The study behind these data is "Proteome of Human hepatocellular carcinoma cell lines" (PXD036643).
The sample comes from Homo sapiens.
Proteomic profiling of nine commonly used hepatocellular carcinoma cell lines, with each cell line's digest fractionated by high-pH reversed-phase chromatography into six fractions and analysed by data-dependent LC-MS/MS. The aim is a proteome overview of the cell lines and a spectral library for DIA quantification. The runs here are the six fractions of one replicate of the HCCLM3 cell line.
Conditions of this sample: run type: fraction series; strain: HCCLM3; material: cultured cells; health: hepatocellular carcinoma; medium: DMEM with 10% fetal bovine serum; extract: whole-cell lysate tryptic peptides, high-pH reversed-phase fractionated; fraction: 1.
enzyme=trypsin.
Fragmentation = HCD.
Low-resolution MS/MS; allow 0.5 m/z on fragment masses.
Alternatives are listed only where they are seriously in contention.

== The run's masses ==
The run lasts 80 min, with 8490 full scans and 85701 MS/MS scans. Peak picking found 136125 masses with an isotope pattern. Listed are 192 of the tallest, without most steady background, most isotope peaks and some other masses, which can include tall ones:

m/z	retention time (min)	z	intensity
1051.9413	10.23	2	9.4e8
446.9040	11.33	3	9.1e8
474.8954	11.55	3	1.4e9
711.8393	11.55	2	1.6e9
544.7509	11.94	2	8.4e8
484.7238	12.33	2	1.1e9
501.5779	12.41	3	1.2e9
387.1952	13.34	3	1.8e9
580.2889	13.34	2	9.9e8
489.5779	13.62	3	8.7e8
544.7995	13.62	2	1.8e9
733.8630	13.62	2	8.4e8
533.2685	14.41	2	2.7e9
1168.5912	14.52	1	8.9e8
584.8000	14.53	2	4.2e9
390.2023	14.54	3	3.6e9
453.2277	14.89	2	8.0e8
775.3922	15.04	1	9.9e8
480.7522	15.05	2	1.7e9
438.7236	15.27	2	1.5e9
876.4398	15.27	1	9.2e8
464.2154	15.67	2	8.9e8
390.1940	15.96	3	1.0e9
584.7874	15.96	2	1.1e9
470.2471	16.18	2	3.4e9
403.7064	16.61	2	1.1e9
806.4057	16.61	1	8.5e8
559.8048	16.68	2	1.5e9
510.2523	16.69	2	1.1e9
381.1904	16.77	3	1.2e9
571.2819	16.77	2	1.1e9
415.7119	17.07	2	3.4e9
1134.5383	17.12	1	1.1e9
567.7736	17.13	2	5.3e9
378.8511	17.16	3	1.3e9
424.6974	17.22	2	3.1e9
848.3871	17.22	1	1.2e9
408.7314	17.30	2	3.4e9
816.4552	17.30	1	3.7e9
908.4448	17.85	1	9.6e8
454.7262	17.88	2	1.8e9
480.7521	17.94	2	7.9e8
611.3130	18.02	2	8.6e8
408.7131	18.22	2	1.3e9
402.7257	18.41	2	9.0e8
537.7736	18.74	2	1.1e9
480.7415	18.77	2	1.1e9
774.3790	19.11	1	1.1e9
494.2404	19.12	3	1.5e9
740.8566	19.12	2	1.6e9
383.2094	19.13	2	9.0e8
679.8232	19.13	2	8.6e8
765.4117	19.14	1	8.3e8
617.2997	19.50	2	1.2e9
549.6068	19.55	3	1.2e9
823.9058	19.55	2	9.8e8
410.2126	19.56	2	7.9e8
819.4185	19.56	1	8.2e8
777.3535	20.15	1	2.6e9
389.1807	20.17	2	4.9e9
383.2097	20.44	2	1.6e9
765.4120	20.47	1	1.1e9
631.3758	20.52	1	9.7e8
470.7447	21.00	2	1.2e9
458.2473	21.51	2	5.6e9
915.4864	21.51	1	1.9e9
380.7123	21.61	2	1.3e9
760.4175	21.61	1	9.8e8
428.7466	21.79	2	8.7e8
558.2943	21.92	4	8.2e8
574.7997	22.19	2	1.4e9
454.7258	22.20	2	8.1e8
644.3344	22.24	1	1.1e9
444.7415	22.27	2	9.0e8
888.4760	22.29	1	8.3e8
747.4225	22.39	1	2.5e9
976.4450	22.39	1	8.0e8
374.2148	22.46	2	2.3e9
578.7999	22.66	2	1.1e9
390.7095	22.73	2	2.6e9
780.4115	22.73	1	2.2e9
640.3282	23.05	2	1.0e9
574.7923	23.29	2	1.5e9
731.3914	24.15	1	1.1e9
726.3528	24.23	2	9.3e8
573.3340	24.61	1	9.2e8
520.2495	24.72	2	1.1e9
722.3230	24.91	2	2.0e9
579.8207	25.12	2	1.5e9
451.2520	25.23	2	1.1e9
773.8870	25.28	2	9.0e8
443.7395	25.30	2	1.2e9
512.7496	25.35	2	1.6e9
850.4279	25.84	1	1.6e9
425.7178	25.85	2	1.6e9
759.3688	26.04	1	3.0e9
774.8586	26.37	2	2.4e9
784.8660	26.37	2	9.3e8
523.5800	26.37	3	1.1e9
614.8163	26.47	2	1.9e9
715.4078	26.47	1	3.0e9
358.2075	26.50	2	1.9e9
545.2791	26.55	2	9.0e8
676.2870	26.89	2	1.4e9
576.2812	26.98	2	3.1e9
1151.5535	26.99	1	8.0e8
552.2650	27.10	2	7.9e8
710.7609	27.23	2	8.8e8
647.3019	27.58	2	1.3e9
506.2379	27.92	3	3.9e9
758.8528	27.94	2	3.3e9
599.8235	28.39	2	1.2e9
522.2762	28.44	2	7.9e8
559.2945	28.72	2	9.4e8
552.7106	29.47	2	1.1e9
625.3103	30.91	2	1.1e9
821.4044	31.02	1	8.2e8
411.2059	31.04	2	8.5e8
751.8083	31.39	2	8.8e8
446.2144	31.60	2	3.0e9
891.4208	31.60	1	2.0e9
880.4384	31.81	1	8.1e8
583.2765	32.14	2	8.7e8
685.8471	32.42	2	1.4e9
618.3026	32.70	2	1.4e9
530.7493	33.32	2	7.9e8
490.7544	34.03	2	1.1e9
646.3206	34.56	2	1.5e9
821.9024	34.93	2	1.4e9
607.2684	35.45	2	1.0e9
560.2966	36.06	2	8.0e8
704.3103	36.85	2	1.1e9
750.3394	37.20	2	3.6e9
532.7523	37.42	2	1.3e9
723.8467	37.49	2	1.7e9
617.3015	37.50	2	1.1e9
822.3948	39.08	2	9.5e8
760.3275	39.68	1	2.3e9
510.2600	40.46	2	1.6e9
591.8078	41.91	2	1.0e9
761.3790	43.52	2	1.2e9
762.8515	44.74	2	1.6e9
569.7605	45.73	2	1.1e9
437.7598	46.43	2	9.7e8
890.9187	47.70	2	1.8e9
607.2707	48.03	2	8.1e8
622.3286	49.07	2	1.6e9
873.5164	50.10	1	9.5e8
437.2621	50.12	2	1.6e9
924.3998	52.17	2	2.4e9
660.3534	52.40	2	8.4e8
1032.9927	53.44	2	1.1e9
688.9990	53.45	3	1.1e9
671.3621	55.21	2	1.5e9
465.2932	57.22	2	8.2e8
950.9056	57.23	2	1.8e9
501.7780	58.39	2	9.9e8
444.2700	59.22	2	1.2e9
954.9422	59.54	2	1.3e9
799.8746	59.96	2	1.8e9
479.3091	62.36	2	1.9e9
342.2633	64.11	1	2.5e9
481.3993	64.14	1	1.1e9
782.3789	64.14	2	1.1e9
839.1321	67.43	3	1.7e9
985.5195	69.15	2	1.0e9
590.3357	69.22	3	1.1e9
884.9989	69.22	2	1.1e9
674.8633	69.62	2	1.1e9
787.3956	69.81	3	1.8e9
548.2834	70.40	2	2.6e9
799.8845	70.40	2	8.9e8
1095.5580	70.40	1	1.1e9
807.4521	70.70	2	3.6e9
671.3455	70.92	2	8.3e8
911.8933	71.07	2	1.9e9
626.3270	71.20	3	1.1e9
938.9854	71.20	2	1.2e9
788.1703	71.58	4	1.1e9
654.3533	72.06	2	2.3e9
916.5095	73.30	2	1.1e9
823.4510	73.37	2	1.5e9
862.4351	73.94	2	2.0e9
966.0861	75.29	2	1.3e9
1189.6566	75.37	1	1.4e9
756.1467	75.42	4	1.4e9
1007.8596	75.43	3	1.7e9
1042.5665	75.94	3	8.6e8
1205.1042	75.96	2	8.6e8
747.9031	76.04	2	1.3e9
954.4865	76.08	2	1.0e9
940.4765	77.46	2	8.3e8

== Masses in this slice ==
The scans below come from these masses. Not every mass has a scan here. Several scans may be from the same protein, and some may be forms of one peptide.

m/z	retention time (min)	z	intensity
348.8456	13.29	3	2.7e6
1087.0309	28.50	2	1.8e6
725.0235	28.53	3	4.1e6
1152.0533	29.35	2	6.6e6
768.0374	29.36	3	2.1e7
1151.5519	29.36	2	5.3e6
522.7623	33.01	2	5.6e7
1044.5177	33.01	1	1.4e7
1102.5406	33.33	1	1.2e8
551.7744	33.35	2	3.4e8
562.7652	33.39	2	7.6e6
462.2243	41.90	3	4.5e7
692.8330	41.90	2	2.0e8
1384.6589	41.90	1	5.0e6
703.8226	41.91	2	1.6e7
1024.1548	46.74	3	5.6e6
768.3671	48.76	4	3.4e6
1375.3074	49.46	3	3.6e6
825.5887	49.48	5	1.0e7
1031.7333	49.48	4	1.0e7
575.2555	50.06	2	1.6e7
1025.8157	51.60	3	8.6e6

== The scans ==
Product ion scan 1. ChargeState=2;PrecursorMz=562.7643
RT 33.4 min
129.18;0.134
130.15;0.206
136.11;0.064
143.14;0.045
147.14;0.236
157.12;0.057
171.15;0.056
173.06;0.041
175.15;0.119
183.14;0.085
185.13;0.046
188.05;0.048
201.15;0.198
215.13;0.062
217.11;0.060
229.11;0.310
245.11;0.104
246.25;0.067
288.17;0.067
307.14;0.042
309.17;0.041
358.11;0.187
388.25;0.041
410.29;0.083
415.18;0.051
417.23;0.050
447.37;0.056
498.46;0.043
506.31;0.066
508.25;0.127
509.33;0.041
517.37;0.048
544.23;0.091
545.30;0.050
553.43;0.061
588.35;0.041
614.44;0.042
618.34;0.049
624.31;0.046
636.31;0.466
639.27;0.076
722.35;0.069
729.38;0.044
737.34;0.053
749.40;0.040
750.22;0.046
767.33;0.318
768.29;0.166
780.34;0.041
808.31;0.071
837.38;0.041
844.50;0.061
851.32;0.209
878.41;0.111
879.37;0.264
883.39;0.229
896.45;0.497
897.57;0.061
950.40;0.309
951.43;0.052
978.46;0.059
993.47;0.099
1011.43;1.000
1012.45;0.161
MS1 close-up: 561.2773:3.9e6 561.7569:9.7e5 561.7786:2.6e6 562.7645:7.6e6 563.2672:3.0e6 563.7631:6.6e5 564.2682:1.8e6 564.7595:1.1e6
Fragment matches: y(1) +K 147.14 | y(4) +AAV 388.25 | y(6) +PE[+21.9819] 636.31 | y(7) +M 767.33 | y(8) +E 896.45 | y(9) +D 1011.43 | y(9)(2+) 506.31 | b(2) +ID 229.11 | b(3) +E 358.11 | b(6) +MPE[+21.9819] 737.34 | b(7) +A 808.31 | b(8) +A 879.37 | b(9) +V 978.46 | y(1)-H2O 129.18 | y(1)-NH3 130.15 | y(6)-H2O 618.34 | y(7)-H2O 749.40 | y(8)-H2O 878.41 | y(9)-H2O 993.47 | a(2) 201.15 | a(7) 780.34 | a(8) 851.32 | a(9) 950.40 | y(7) 13C 768.29 | y(8) 13C 897.57 | y(9) 13C 1012.45
Peptide call: IDEMPEAAVK and a sodium ion in place of a proton (+21.982 Da), position not fixed by the fragments, good, 90%

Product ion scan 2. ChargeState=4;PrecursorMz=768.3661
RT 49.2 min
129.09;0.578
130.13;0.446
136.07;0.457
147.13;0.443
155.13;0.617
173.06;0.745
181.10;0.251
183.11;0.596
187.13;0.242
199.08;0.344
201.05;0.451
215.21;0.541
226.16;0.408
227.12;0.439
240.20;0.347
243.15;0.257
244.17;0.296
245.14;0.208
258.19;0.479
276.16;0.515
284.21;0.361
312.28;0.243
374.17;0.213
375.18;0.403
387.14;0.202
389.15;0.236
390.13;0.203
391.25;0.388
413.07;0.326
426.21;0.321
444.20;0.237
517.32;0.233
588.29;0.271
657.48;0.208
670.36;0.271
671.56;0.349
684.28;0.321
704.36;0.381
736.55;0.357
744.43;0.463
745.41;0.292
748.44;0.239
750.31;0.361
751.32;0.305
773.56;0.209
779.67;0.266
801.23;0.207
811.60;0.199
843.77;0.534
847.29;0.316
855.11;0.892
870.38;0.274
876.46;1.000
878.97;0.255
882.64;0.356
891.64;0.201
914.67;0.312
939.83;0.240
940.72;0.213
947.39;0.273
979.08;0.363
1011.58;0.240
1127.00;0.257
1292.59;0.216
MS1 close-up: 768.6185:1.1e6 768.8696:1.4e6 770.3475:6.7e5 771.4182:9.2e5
Fragment matches: y(1) +K 147.13 | y(2) +E 276.16 | y(3) +V 375.18 | y(6) +PM[+15.9949]E 748.44 | y(12)(2+) 736.55 | y(15)(2+) +ATL 878.97 | y(16)(2+) +A 914.67 | y(23)(3+) 876.46 | b(2) +EA 201.05 | b(4) +EN 444.20 | b(6) +PE 670.36 | b(12)(2+) 657.48 | y(1)-H2O 129.09 | b(2)-H2O 183.11 | a(2) 173.06 | y(14)(2+) or y(22)(3+) 843.77
Peptide call: EAENPEGEEKEAATLEVERPLPM[+15.9949]EVEK via the M+1 peak, good, 90%

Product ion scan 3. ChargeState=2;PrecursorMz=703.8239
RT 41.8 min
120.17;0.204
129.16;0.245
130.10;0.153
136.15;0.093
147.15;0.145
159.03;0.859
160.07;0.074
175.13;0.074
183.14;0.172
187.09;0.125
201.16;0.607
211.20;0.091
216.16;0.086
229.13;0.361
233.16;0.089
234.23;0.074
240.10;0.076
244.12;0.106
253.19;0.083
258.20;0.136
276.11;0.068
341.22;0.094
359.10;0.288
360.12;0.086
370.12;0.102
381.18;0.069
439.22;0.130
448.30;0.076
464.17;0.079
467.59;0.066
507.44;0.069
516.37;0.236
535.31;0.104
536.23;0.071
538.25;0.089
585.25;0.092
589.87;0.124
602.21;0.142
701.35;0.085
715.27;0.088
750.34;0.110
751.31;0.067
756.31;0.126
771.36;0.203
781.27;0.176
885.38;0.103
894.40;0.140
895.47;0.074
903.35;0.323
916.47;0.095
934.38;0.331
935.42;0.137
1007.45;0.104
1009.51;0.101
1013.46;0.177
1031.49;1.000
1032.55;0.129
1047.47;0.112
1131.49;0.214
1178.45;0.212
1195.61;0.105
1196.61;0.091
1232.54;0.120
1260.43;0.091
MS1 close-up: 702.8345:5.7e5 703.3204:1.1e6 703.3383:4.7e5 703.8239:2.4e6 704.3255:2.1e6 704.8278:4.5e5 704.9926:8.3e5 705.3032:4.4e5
Fragment matches: y(1) +K 147.15 | y(2) +E 276.11 | y(6) 771.36 | y(7) +Y 934.38 | y(7)(2+) 467.59 | y(8) +P 1031.49 | y(8)(2+) 516.37 | y(9) +F 1178.45 | y(9)(2+) 589.87 | b(2) +DL 229.13 | b(7) 916.47 | b(9) +SK 1131.49 | b(10) +E 1260.43 | y(1)-H2O 129.16 | y(2)-H2O 258.20 | y(8)-H2O 1013.46 | y(8)-H2O(2+) 507.44 | b(2)-H2O 211.20 | a(2) 201.16 | a(10) 1232.54 | Imm-F 120.17 | Imm-Y 136.15 | y(7) 13C 935.42 | y(8) 13C 1032.55
Peptide call: DLFPYEESKEK with a sodium ion in place of a proton (+21.982 Da); the site is not settled, good, 90%

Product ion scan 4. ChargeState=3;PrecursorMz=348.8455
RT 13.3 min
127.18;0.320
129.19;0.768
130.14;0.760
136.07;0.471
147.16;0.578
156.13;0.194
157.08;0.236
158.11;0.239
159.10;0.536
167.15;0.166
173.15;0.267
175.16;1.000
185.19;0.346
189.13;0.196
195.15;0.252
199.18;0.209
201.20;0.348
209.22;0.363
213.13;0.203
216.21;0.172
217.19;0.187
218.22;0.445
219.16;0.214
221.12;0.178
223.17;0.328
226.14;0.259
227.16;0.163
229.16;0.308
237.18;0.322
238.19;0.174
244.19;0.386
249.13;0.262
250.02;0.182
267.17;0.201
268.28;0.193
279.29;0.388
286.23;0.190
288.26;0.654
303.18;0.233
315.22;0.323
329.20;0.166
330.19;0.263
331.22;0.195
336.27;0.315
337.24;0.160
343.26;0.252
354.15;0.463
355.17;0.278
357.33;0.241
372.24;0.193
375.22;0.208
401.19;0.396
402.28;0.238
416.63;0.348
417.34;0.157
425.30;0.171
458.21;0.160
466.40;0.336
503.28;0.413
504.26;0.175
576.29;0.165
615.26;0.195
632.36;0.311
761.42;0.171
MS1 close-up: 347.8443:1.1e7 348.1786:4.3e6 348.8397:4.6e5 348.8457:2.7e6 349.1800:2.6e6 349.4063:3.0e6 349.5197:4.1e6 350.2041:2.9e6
Fragment matches: y(1) +K 147.16 | y(5)(2+) 288.26 | b(4) 357.33 | a(3) 216.21 | b(2) or y(1)-H2O 129.19 | b(3)-H2O or y(2)-H2O 226.14 | y(2) or b(3) 244.19 | y(7)(2+) or b(8)(2+) 401.19
Peptide call: AGDLLEDSPK, fair, 75%; else QDLPSLDEK, speculative, 15%
Another sequence also explains some of the peaks.

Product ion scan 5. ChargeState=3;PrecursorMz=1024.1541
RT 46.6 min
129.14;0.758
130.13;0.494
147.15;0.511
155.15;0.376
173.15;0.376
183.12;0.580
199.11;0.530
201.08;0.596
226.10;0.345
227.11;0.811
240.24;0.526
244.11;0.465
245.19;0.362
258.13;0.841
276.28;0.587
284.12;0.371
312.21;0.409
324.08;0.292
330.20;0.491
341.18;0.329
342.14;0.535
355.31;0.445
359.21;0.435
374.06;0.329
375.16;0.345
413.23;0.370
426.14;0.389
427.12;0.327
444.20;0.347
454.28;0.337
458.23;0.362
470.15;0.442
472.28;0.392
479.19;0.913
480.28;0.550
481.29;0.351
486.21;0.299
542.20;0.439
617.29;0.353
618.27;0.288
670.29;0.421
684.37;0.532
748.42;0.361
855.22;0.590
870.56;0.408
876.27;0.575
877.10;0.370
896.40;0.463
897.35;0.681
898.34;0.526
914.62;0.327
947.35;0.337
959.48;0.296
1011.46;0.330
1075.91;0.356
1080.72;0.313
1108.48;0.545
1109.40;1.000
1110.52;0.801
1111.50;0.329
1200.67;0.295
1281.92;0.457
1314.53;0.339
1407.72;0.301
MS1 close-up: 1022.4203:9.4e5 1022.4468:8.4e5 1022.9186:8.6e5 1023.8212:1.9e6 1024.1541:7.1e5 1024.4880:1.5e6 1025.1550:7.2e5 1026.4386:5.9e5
Fragment matches: y(1) +K 147.15 | y(2) +E 276.28 | y(3) +V 375.16 | y(6) +PM[+15.9949]E 748.42 | y(21)(2+) 1200.67 | y(23)(3+) +PE 876.27 | b(2) +EA 201.08 | b(3) +E 330.20 | b(4) +N 444.20 | b(6) +PE 670.29 | y(1)-H2O 129.14 | y(4)-H2O 486.21 | a(2) 173.15
Peptide call: EAENPEGEEKEAATLEVERPLPM[+15.9949]EVEK via the M+1 peak, tentative, 40%; else anything else, tentative, 60%

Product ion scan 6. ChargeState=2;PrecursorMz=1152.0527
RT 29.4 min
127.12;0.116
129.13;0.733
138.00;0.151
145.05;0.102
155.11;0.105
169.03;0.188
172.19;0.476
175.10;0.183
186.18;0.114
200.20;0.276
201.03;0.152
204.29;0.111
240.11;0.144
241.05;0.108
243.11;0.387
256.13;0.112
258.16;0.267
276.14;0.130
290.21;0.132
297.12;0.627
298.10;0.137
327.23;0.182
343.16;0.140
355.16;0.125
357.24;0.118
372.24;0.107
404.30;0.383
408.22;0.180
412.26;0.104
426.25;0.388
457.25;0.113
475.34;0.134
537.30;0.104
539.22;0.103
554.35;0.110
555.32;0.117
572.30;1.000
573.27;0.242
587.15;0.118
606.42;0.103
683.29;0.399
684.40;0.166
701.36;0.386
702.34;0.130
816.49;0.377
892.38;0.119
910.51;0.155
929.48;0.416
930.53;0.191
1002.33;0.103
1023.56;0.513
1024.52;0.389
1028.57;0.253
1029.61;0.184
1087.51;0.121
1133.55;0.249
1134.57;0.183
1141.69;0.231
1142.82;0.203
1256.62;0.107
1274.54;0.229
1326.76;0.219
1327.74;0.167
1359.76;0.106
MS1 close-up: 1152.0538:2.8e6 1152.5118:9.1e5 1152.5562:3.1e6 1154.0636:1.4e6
Fragment matches: y(2) +EK 276.14 | y(3) +K 404.30 | y(4) +A 475.34 | y(5) +P 572.30 | y(6) +E 701.36 | y(7) +D 816.49 | y(8) +I 929.48 | y(9) +V 1028.57 | y(10) +L 1141.69 | y(12) +GK 1326.76 | b(2) +GN 172.19 | b(3) +A 243.11 | b(4) +E 372.24 | b(13) 1274.54 | y(1)-H2O 129.13 | y(2)-H2O 258.16 | y(4)-H2O 457.25 | y(5)-H2O 554.35 | y(5)-NH3 555.32 | b(2)-NH3 155.11 | b(4)-NH3 355.16 | b(5)-NH3 412.26 | b(13)-H2O 1256.62 | y(5) 13C 573.27 | y(6) 13C 702.34 | y(8) 13C 930.53 | y(9) 13C 1029.61 | y(12) 13C 1327.74
Peptide call: GNAEGSSDEEGKLVIDEPAKEK via the M+1 peak, firm, 99%

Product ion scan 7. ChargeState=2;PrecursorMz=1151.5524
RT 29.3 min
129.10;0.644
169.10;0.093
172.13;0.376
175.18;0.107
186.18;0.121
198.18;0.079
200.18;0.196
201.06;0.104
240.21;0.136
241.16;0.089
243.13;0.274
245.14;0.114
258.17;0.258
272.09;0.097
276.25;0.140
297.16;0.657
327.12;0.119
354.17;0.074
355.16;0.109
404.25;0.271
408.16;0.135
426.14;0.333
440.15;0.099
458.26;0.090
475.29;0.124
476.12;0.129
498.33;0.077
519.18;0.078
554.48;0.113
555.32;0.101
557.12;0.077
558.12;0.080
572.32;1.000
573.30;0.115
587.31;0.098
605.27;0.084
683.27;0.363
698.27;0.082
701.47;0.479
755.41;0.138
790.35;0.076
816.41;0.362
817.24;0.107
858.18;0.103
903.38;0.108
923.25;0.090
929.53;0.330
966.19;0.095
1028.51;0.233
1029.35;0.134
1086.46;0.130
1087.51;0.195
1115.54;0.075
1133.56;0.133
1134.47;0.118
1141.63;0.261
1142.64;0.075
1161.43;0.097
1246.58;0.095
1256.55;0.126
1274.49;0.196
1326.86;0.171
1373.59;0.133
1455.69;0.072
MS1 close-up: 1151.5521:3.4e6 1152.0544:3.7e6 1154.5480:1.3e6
Fragment matches: y(2) +EK 276.25 | y(3) +K 404.25 | y(4) +A 475.29 | y(5) +P 572.32 | y(6) +E 701.47 | y(7) +D 816.41 | y(8) +I 929.53 | y(9) +V 1028.51 | y(10) +L 1141.63 | y(12) +GK 1326.86 | y(13) +E 1455.69 | y(18)(2+) 966.19 | b(2) +GN 172.13 | b(3) +A 243.13 | b(12) 1161.43 | b(13) +L 1274.49 | b(14) +V 1373.59 | y(1)-H2O 129.10 | y(2)-H2O 258.17 | y(4)-NH3 458.26 | b(4)-H2O 354.17 | b(4)-NH3 355.16 | b(6)-H2O 498.33 | b(13)-H2O 1256.55 | a(13) 1246.58 | y(5) 13C 573.30 | y(7) 13C 817.24 | y(9) 13C 1029.35
Peptide call: GNAEGSSDEEGKLVIDEPAKEK, firm, 99%

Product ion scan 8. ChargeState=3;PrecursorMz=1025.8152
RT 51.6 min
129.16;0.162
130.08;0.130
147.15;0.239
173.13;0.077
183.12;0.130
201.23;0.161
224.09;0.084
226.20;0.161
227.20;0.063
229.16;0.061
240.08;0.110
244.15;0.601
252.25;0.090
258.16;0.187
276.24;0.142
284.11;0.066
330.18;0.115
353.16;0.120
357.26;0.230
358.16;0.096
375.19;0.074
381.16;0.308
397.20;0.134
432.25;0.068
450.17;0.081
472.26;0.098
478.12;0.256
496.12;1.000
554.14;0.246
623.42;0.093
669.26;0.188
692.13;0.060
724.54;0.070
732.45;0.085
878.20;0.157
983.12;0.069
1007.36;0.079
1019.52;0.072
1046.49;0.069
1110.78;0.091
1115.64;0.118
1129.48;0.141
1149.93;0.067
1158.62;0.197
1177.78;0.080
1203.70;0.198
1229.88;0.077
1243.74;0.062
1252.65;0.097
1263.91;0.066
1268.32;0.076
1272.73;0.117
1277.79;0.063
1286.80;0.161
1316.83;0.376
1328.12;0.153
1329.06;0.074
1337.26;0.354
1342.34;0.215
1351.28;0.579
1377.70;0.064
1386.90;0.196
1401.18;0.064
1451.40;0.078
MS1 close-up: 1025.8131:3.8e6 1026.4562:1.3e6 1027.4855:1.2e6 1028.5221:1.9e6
Fragment matches: y(1) +K 147.15 | y(2) +E 276.24 | y(3) +V 375.19 | y(6) +PME 732.45 | y(22)(2+) 1268.32 | y(23)(2+) +P 1316.83 | y(26)(3+) +AEN 983.12 | b(2) +EA 201.23 | b(3) +E 330.18 | b(6) +NPE[+21.9819] 692.13 | b(9) +GEE 1007.36 | b(23)(2+) 1286.80 | b(24)(2+) +E 1351.28 | y(1)-H2O 129.16 | y(2)-H2O 258.16 | y(3)-H2O 357.26 | b(2)-H2O 183.12 | b(23)-H2O(2+) 1277.79 | b(24)-H2O(2+) 1342.34 | a(2) 173.13 | b(8) or y(23)(3+) 878.20
Peptide call: EAENPEGEEKEAATLEVERPLPMEVEK with a sodium ion in place of a proton (+21.982 Da) (unlocalised), good, 90%

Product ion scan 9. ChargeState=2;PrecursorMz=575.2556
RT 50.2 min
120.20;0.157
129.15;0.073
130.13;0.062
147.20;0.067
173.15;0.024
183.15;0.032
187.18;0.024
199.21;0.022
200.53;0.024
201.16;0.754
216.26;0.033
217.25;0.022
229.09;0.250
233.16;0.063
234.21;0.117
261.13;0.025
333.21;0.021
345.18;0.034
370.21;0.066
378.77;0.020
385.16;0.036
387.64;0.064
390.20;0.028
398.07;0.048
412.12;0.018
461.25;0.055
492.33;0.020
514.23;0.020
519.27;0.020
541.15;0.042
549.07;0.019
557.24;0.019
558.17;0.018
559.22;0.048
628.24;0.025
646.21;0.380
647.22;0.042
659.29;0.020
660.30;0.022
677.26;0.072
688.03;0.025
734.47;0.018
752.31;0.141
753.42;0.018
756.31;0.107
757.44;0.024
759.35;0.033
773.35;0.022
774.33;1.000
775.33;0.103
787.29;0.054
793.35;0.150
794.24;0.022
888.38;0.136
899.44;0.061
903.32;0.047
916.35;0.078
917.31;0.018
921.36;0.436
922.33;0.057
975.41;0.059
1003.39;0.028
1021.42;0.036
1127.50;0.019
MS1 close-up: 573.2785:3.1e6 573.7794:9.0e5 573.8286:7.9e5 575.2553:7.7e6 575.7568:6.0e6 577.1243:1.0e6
Compared with scan 3, the neutral mass is about 257.14 Da lighter. Shared peaks include scan 3's b(2), b(7) and y(1). Shifted by that mass, divided by the ion's charge: that scan's b(10) to 1003.39 (b(8) here), y(6) to 514.23 (y(4) here), y(7) to 677.26 (y(5) here), y(8) to 774.33 (y(6) here), y(8)(2+) to 387.64 (y(6)(2+) here).
Fragment matches: y(1) +K 147.20 | y(2) +S 234.21 | y(3) +E[+21.9819] 385.16 | y(4) +E 514.23 | y(5) +Y 677.26 | y(6) +P 774.33 | y(6)(2+) 387.64 | y(7) +F 921.36 | y(7)(2+) 461.25 | b(2) +DL 229.09 | b(7) 916.35 | b(8) +S 1003.39 | y(1)-H2O 129.15 | y(5)-H2O 659.29 | y(5)-NH3 660.30 | y(6)-H2O 756.31 | y(7)-H2O 903.32 | a(2) 201.16 | a(7) 888.38 | a(8) 975.41 | Imm-F 120.20 | y(6)-H2O 13C 757.44 | y(6) 13C 775.33 | b(7) 13C 917.31 | y(7) 13C 922.33
Peptide call: DLFPYEESK plus a sodium ion in place of a proton (+21.982 Da), site not determined, good, 90%

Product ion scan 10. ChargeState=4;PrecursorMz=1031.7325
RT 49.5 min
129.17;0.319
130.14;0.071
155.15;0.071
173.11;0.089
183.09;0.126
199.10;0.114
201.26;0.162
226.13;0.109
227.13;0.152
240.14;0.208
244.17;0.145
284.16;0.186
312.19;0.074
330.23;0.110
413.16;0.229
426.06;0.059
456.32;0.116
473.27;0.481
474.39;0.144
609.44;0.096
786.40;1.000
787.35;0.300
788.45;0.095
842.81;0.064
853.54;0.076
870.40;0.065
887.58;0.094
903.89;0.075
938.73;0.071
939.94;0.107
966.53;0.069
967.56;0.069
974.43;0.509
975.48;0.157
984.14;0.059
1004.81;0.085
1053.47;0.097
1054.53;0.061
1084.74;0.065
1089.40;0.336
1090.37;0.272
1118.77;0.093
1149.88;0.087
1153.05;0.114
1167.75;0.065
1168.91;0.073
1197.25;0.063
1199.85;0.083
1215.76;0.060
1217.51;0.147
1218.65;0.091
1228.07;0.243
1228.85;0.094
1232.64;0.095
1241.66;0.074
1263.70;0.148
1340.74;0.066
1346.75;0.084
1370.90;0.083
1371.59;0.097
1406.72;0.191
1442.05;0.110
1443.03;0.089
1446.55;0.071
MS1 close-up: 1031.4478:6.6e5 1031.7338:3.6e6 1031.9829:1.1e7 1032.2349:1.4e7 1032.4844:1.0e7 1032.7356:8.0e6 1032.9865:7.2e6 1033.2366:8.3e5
Fragment matches: y(5) 473.27 | y(8) +PSE 786.40 | y(9) +T 887.58 | y(10) +S 974.43 | y(11) +N[+0.9840] 1089.40 | y(12) +K 1217.51 | y(12)(2+) 609.44 | y(13) +E 1346.75 | y(16)(2+) +MEV 853.54 | y(21)(2+) 1149.88 | y(23)(2+) +EV 1263.70 | y(23)(3+) 842.81 | y(25)(2+) +TL 1370.90 | y(27)(2+) +AA 1442.05 | y(28)(3+) +E 1004.81 | b(2) +EA 201.26 | b(3) +E 330.23 | y(5)-NH3 456.32 | y(9)-NH3 870.40 | b(2)-H2O 183.09 | b(3)-H2O 312.19 | b(4)-H2O 426.06 | b(9)-H2O 967.56 | a(2) 173.11 | y(5) 13C 474.39 | y(8) 13C 787.35 | y(10) 13C 975.48 | y(11) 13C 1090.37 | y(12) 13C 1218.65
Peptide call: EAENPEGEEKEAATLEVERPLPMEVEKN[+0.9840]STPSEPGSGR, good, 85%; else anything else, speculative, 15%

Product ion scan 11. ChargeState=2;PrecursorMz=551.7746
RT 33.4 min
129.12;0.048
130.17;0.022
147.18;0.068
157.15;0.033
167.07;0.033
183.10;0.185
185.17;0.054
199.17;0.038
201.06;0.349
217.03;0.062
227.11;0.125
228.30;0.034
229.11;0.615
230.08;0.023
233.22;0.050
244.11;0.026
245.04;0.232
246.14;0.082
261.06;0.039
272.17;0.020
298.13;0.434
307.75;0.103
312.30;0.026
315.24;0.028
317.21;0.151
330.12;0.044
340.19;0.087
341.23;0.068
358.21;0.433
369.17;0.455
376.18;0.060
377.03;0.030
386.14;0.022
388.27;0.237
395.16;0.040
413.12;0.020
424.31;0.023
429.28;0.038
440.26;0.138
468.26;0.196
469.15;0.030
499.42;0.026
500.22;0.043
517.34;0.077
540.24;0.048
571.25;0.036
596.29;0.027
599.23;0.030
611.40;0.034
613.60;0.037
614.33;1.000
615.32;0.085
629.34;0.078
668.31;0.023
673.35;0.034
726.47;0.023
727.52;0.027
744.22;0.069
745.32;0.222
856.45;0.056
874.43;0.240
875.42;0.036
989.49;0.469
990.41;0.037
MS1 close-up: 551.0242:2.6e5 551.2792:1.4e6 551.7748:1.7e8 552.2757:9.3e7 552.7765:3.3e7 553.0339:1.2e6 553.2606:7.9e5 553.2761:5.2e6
Compared with scan 1, this peptide measures about 21.98 Da lighter. The peaks in common include scan 1's b(2), b(3), y(1) and y(4). Moved by the same mass: that scan's y(6) to 614.33, y(7) to 745.32, y(8) to 874.43, y(9) to 989.49.
Fragment matches: y(1) +K 147.18 | y(2) +V 246.14 | y(3) +A 317.21 | y(4) +A 388.27 | y(5) +E 517.34 | y(6) +P 614.33 | y(6)(2+) 307.75 | y(7) +M 745.32 | y(8) +E 874.43 | y(9) +D 989.49 | b(2) +ID 229.11 | b(3) +E 358.21 | y(1)-H2O 129.12 | y(5)-NH3 500.22 | y(6)-H2O 596.29 | y(8)-H2O 856.45 | b(3)-H2O 340.19 | a(2) 201.06 | a(3) 330.12 | y(6) 13C 615.32 | y(8) 13C 875.42 | y(9) 13C 990.41
Peptide call: IDEMPEAAVK, firm, 99%

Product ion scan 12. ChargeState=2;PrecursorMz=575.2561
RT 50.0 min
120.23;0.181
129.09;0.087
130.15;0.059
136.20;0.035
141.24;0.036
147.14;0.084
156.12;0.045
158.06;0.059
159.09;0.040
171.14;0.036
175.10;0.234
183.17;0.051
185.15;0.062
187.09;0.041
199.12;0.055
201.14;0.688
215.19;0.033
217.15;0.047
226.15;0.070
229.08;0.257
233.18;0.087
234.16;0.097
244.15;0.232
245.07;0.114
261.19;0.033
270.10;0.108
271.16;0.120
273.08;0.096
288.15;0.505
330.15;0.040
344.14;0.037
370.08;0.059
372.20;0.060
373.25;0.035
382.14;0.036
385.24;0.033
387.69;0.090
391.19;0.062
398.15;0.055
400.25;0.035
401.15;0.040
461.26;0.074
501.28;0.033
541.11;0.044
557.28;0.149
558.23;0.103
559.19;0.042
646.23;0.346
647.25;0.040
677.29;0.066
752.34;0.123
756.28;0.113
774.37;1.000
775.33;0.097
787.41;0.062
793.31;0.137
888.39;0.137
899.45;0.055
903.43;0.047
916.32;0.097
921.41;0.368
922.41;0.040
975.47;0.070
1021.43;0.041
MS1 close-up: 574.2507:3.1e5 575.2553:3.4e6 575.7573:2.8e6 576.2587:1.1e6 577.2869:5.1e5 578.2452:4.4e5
The same precursor as scan 9 and at about the same time. Shared peaks include that scan's y(1), y(2), y(3), y(5), y(6), y(6)(2+), y(7) and y(7)(2+).
Fragment matches: y(1) +K 147.14 | y(2) +S 234.16 | y(3) +E[+21.9819] 385.24 | y(5) +YE 677.29 | y(6) +P 774.37 | y(6)(2+) 387.69 | y(7) +F 921.41 | y(7)(2+) 461.26 | b(2) +DL 229.08 | b(7) 916.32 | y(1)-H2O 129.09 | y(2)-NH3 217.15 | y(6)-H2O 756.28 | y(7)-H2O 903.43 | a(2) 201.14 | a(7) 888.39 | Imm-F 120.23 | Imm-Y 136.20 | y(6) 13C 775.33 | y(7) 13C 922.41
Peptide call: DLFPYEESK plus a sodium ion in place of a proton (+21.982 Da), site not determined, good, 90%

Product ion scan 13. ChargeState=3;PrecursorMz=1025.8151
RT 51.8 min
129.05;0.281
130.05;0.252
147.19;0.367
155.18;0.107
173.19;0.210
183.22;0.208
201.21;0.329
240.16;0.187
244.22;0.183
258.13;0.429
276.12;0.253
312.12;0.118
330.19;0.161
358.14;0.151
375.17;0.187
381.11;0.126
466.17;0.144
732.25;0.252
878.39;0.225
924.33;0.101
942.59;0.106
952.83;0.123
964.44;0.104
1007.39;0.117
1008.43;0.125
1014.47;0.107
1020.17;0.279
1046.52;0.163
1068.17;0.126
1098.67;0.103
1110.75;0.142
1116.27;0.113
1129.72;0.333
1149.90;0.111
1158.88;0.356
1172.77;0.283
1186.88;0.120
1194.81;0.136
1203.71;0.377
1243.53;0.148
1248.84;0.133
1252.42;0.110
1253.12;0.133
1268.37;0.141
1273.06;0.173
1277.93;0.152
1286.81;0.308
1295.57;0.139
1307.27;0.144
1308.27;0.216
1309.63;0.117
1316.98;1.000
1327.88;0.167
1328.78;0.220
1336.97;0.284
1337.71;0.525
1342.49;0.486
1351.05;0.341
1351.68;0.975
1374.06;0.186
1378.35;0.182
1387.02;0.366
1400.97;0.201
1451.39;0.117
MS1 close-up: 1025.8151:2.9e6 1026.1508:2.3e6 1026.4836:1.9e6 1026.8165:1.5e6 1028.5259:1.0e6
Same precursor as scan 8 and at about the same time. Recurring here: that scan's b(9), b(23)(2+), b(24)(2+), y(1), y(2), y(3), y(22)(2+) and y(23)(2+).
Fragment matches: y(1) +K 147.19 | y(2) +E 276.12 | y(3) +V 375.17 | y(8) 942.59 | y(9) +R 1098.67 | y(22)(2+) 1268.37 | y(23)(2+) +P 1316.98 | y(24)(2+) +N 1374.06 | b(2) +EA 201.21 | b(3) +E 330.19 | b(8) 878.39 | b(9) +E 1007.39 | b(20)(2+) 1116.27 | b(21)(2+) +L 1172.77 | b(23)(2+) +PM 1286.81 | b(24)(2+) +E 1351.05 | b(25)(2+) +V 1400.97 | b(2)-H2O 183.22 | b(3)-H2O 312.12 | a(2) 173.19 | y(6) or b(7)-NH3 732.25 | parent-H2O(3+) 1020.17
Peptide call: EAENPEGEEKEAATLEVERPLPMEVEK + a sodium ion in place of a proton (+21.982 Da) (site open), good, 90%

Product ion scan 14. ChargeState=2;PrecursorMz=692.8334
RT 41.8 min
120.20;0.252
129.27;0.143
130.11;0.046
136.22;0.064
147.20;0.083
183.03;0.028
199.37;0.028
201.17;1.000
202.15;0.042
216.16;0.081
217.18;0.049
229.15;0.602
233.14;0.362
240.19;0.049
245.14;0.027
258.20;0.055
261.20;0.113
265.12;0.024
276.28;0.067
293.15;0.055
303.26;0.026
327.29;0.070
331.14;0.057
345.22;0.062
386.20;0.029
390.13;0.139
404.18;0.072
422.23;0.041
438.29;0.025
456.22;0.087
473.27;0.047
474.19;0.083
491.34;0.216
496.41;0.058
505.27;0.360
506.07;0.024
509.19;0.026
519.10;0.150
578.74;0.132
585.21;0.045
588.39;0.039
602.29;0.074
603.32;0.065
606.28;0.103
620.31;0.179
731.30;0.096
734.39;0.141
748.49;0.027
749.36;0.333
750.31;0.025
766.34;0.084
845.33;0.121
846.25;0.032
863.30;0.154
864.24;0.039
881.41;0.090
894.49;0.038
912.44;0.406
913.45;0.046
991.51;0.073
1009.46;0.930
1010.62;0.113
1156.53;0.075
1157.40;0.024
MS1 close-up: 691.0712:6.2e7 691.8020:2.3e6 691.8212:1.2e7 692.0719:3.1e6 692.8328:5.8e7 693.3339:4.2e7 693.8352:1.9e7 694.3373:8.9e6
Relative to scan 3, this peptide measures about 21.98 Da lighter. The peaks in common include scan 3's b(2), y(1) and y(2). Shifted by that mass, divided by the ion's charge: that scan's y(6) to 749.36, y(7) to 912.44, y(8) to 1009.46, y(8)(2+) to 505.27, y(9) to 1156.53.
Fragment matches: y(1) +K 147.20 | y(2) +E 276.28 | y(3) +K 404.18 | y(4) +S 491.34 | y(5) +E 620.31 | y(6) +E 749.36 | y(7) +Y 912.44 | y(8) +P 1009.46 | y(8)(2+) 505.27 | y(9) +F 1156.53 | y(9)(2+) 578.74 | b(2) +DL 229.15 | y(2)-H2O 258.20 | y(3)-H2O 386.20 | y(4)-NH3 474.19 | y(5)-H2O 602.29 | y(6)-H2O 731.30 | y(8)-H2O 991.51 | b(4)-NH3 456.22 | a(2) 201.17 | Imm-F 120.20 | Imm-Y 136.22 | y(6) 13C 750.31 | y(7) 13C 913.45 | y(8) 13C 1010.62 | y(9) 13C 1157.40
Peptide call: DLFPYEESKEK, firm, 99%

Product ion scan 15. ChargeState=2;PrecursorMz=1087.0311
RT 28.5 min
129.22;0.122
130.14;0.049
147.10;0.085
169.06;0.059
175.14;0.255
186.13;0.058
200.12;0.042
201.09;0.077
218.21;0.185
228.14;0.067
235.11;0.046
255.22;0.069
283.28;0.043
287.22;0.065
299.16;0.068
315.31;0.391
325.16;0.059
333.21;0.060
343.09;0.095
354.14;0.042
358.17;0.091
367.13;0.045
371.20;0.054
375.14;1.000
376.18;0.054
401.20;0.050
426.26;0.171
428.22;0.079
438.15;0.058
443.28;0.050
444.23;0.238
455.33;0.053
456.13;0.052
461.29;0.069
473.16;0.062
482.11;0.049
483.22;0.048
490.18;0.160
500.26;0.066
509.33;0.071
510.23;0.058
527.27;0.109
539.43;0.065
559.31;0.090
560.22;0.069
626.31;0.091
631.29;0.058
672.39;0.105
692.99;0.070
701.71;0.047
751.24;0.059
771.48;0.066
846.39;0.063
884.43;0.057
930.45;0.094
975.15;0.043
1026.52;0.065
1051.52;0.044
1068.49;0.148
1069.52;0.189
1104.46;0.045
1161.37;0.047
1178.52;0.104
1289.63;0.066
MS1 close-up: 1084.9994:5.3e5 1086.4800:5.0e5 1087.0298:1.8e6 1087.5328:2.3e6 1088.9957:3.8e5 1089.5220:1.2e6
Fragment matches: y(1) +K 147.10 | y(2) +A 218.21 | y(3) +P 315.31 | y(4) +E 444.23 | y(5) +D 559.31 | y(6) +I 672.39 | y(7) +V 771.48 | y(8) +L 884.43 | y(10) +GK 1069.52 | b(2) +KG 186.13 | b(4) +NA 371.20 | b(5) +E 500.26 | b(9) 846.39 | b(11) +EE 1104.46 | b(12) +G 1161.37 | b(13) +K 1289.63 | y(1)-H2O 129.22 | y(2)-H2O 200.12 | y(2)-NH3 201.09 | y(4)-H2O 426.26 | b(2)-NH3 169.06 | b(3)-NH3 283.28 | b(4)-NH3 354.14 | b(6)-H2O 539.43 | b(7)-H2O 626.31
Peptide call: KGNAEGSSDEEGKLVIDEPAK, firm, 99%

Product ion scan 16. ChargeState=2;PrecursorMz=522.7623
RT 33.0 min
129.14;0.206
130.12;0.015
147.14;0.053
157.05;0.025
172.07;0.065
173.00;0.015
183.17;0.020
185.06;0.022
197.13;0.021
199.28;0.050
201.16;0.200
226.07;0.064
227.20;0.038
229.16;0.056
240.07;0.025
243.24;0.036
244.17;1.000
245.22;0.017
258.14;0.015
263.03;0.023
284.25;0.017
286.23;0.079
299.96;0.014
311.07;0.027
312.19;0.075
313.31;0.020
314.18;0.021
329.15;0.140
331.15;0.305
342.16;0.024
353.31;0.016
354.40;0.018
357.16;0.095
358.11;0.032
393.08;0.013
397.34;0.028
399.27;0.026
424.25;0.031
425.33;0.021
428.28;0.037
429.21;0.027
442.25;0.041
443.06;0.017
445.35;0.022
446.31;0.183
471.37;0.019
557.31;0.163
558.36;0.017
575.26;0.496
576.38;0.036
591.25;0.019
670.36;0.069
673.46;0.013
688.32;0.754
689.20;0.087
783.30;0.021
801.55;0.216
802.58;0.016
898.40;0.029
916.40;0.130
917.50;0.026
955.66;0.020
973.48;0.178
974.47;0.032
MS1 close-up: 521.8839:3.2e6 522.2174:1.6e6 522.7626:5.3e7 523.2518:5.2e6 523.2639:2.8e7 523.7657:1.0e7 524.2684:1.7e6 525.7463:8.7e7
Fragment matches: y(1) +K 147.14 | y(2) +P 244.17 | y(3) +S 331.15 | y(4) +D 446.31 | y(5) +E 575.26 | y(6) +L 688.32 | y(7) +L 801.55 | y(8) +D 916.40 | y(9) +G 973.48 | b(4) 357.16 | b(9) 898.40 | y(3)-NH3 314.18 | y(4)-H2O 428.28 | y(5)-H2O 557.31 | y(6)-H2O 670.36 | a(4) 329.15 | a(5) 442.25 | b(2) or y(1)-H2O 129.14 | b(4) 13C 358.11 | y(5)-H2O 13C 558.36 | y(5) 13C 576.38 | y(6) 13C 689.20 | y(7) 13C 802.58 | y(8) 13C 917.50 | y(9) 13C 974.47
Peptide call: AGDLLEDSPK, firm, 99%

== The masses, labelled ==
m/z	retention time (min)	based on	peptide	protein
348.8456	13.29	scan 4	AGDLLEDSPK (uncertain)	HDGF, if the peptide is right
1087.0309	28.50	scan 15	KGNAEGSSDEEGKLVIDEPAK	HDGF
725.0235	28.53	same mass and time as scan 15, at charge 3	KGNAEGSSDEEGKLVIDEPAK	HDGF
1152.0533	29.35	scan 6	GNAEGSSDEEGKLVIDEPAKEK via the M+1 peak	HDGF
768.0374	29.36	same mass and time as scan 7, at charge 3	GNAEGSSDEEGKLVIDEPAKEK	HDGF
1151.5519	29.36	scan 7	GNAEGSSDEEGKLVIDEPAKEK	HDGF
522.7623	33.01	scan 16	AGDLLEDSPK	HDGF
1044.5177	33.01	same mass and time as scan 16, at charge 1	AGDLLEDSPK	HDGF
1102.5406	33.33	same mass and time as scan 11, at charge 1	IDEMPEAAVK	HDGF
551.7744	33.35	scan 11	IDEMPEAAVK	HDGF
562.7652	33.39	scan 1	IDEMPEAAVK plus a sodium ion in place of a proton (+21.982 Da), site not determined	HDGF
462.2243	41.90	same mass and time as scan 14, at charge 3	DLFPYEESKEK	HDGF
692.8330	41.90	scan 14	DLFPYEESKEK	HDGF
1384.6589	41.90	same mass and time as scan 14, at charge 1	DLFPYEESKEK	HDGF
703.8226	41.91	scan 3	DLFPYEESKEK, carrying a sodium ion in place of a proton (+21.982 Da) at an undetermined site	HDGF
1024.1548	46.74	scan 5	EAENPEGEEKEAATLEVERPLPM[+15.9949]EVEK via the M+1 peak (only a guess)	HDGF, if the peptide is right
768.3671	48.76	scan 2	EAENPEGEEKEAATLEVERPLPM[+15.9949]EVEK via the M+1 peak	HDGF
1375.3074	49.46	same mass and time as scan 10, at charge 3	EAENPEGEEKEAATLEVERPLPMEVEKN[+0.9840]STPSEPGSGR	HDGF
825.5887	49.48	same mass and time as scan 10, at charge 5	EAENPEGEEKEAATLEVERPLPMEVEKN[+0.9840]STPSEPGSGR	HDGF
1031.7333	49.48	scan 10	EAENPEGEEKEAATLEVERPLPMEVEKN[+0.9840]STPSEPGSGR	HDGF
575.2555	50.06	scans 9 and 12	DLFPYEESK and a sodium ion in place of a proton (+21.982 Da), position not fixed by the fragments	HDGF
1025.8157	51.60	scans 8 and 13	EAENPEGEEKEAATLEVERPLPMEVEK with a sodium ion in place of a proton (+21.982 Da) (unlocalised)	HDGF

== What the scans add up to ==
- Scans 1, 2, 3, 6, 7, 8, 9, 10, 11, 12, 13, 14, 15 and 16: 8 peptides of Hepatoma-derived growth factor (HDGF, P51858). These scans cover residues 30-39, 62-72, 126-148, 158-167 and 171-208 of its 240 residues. Scans 4 and 5 may belong here too.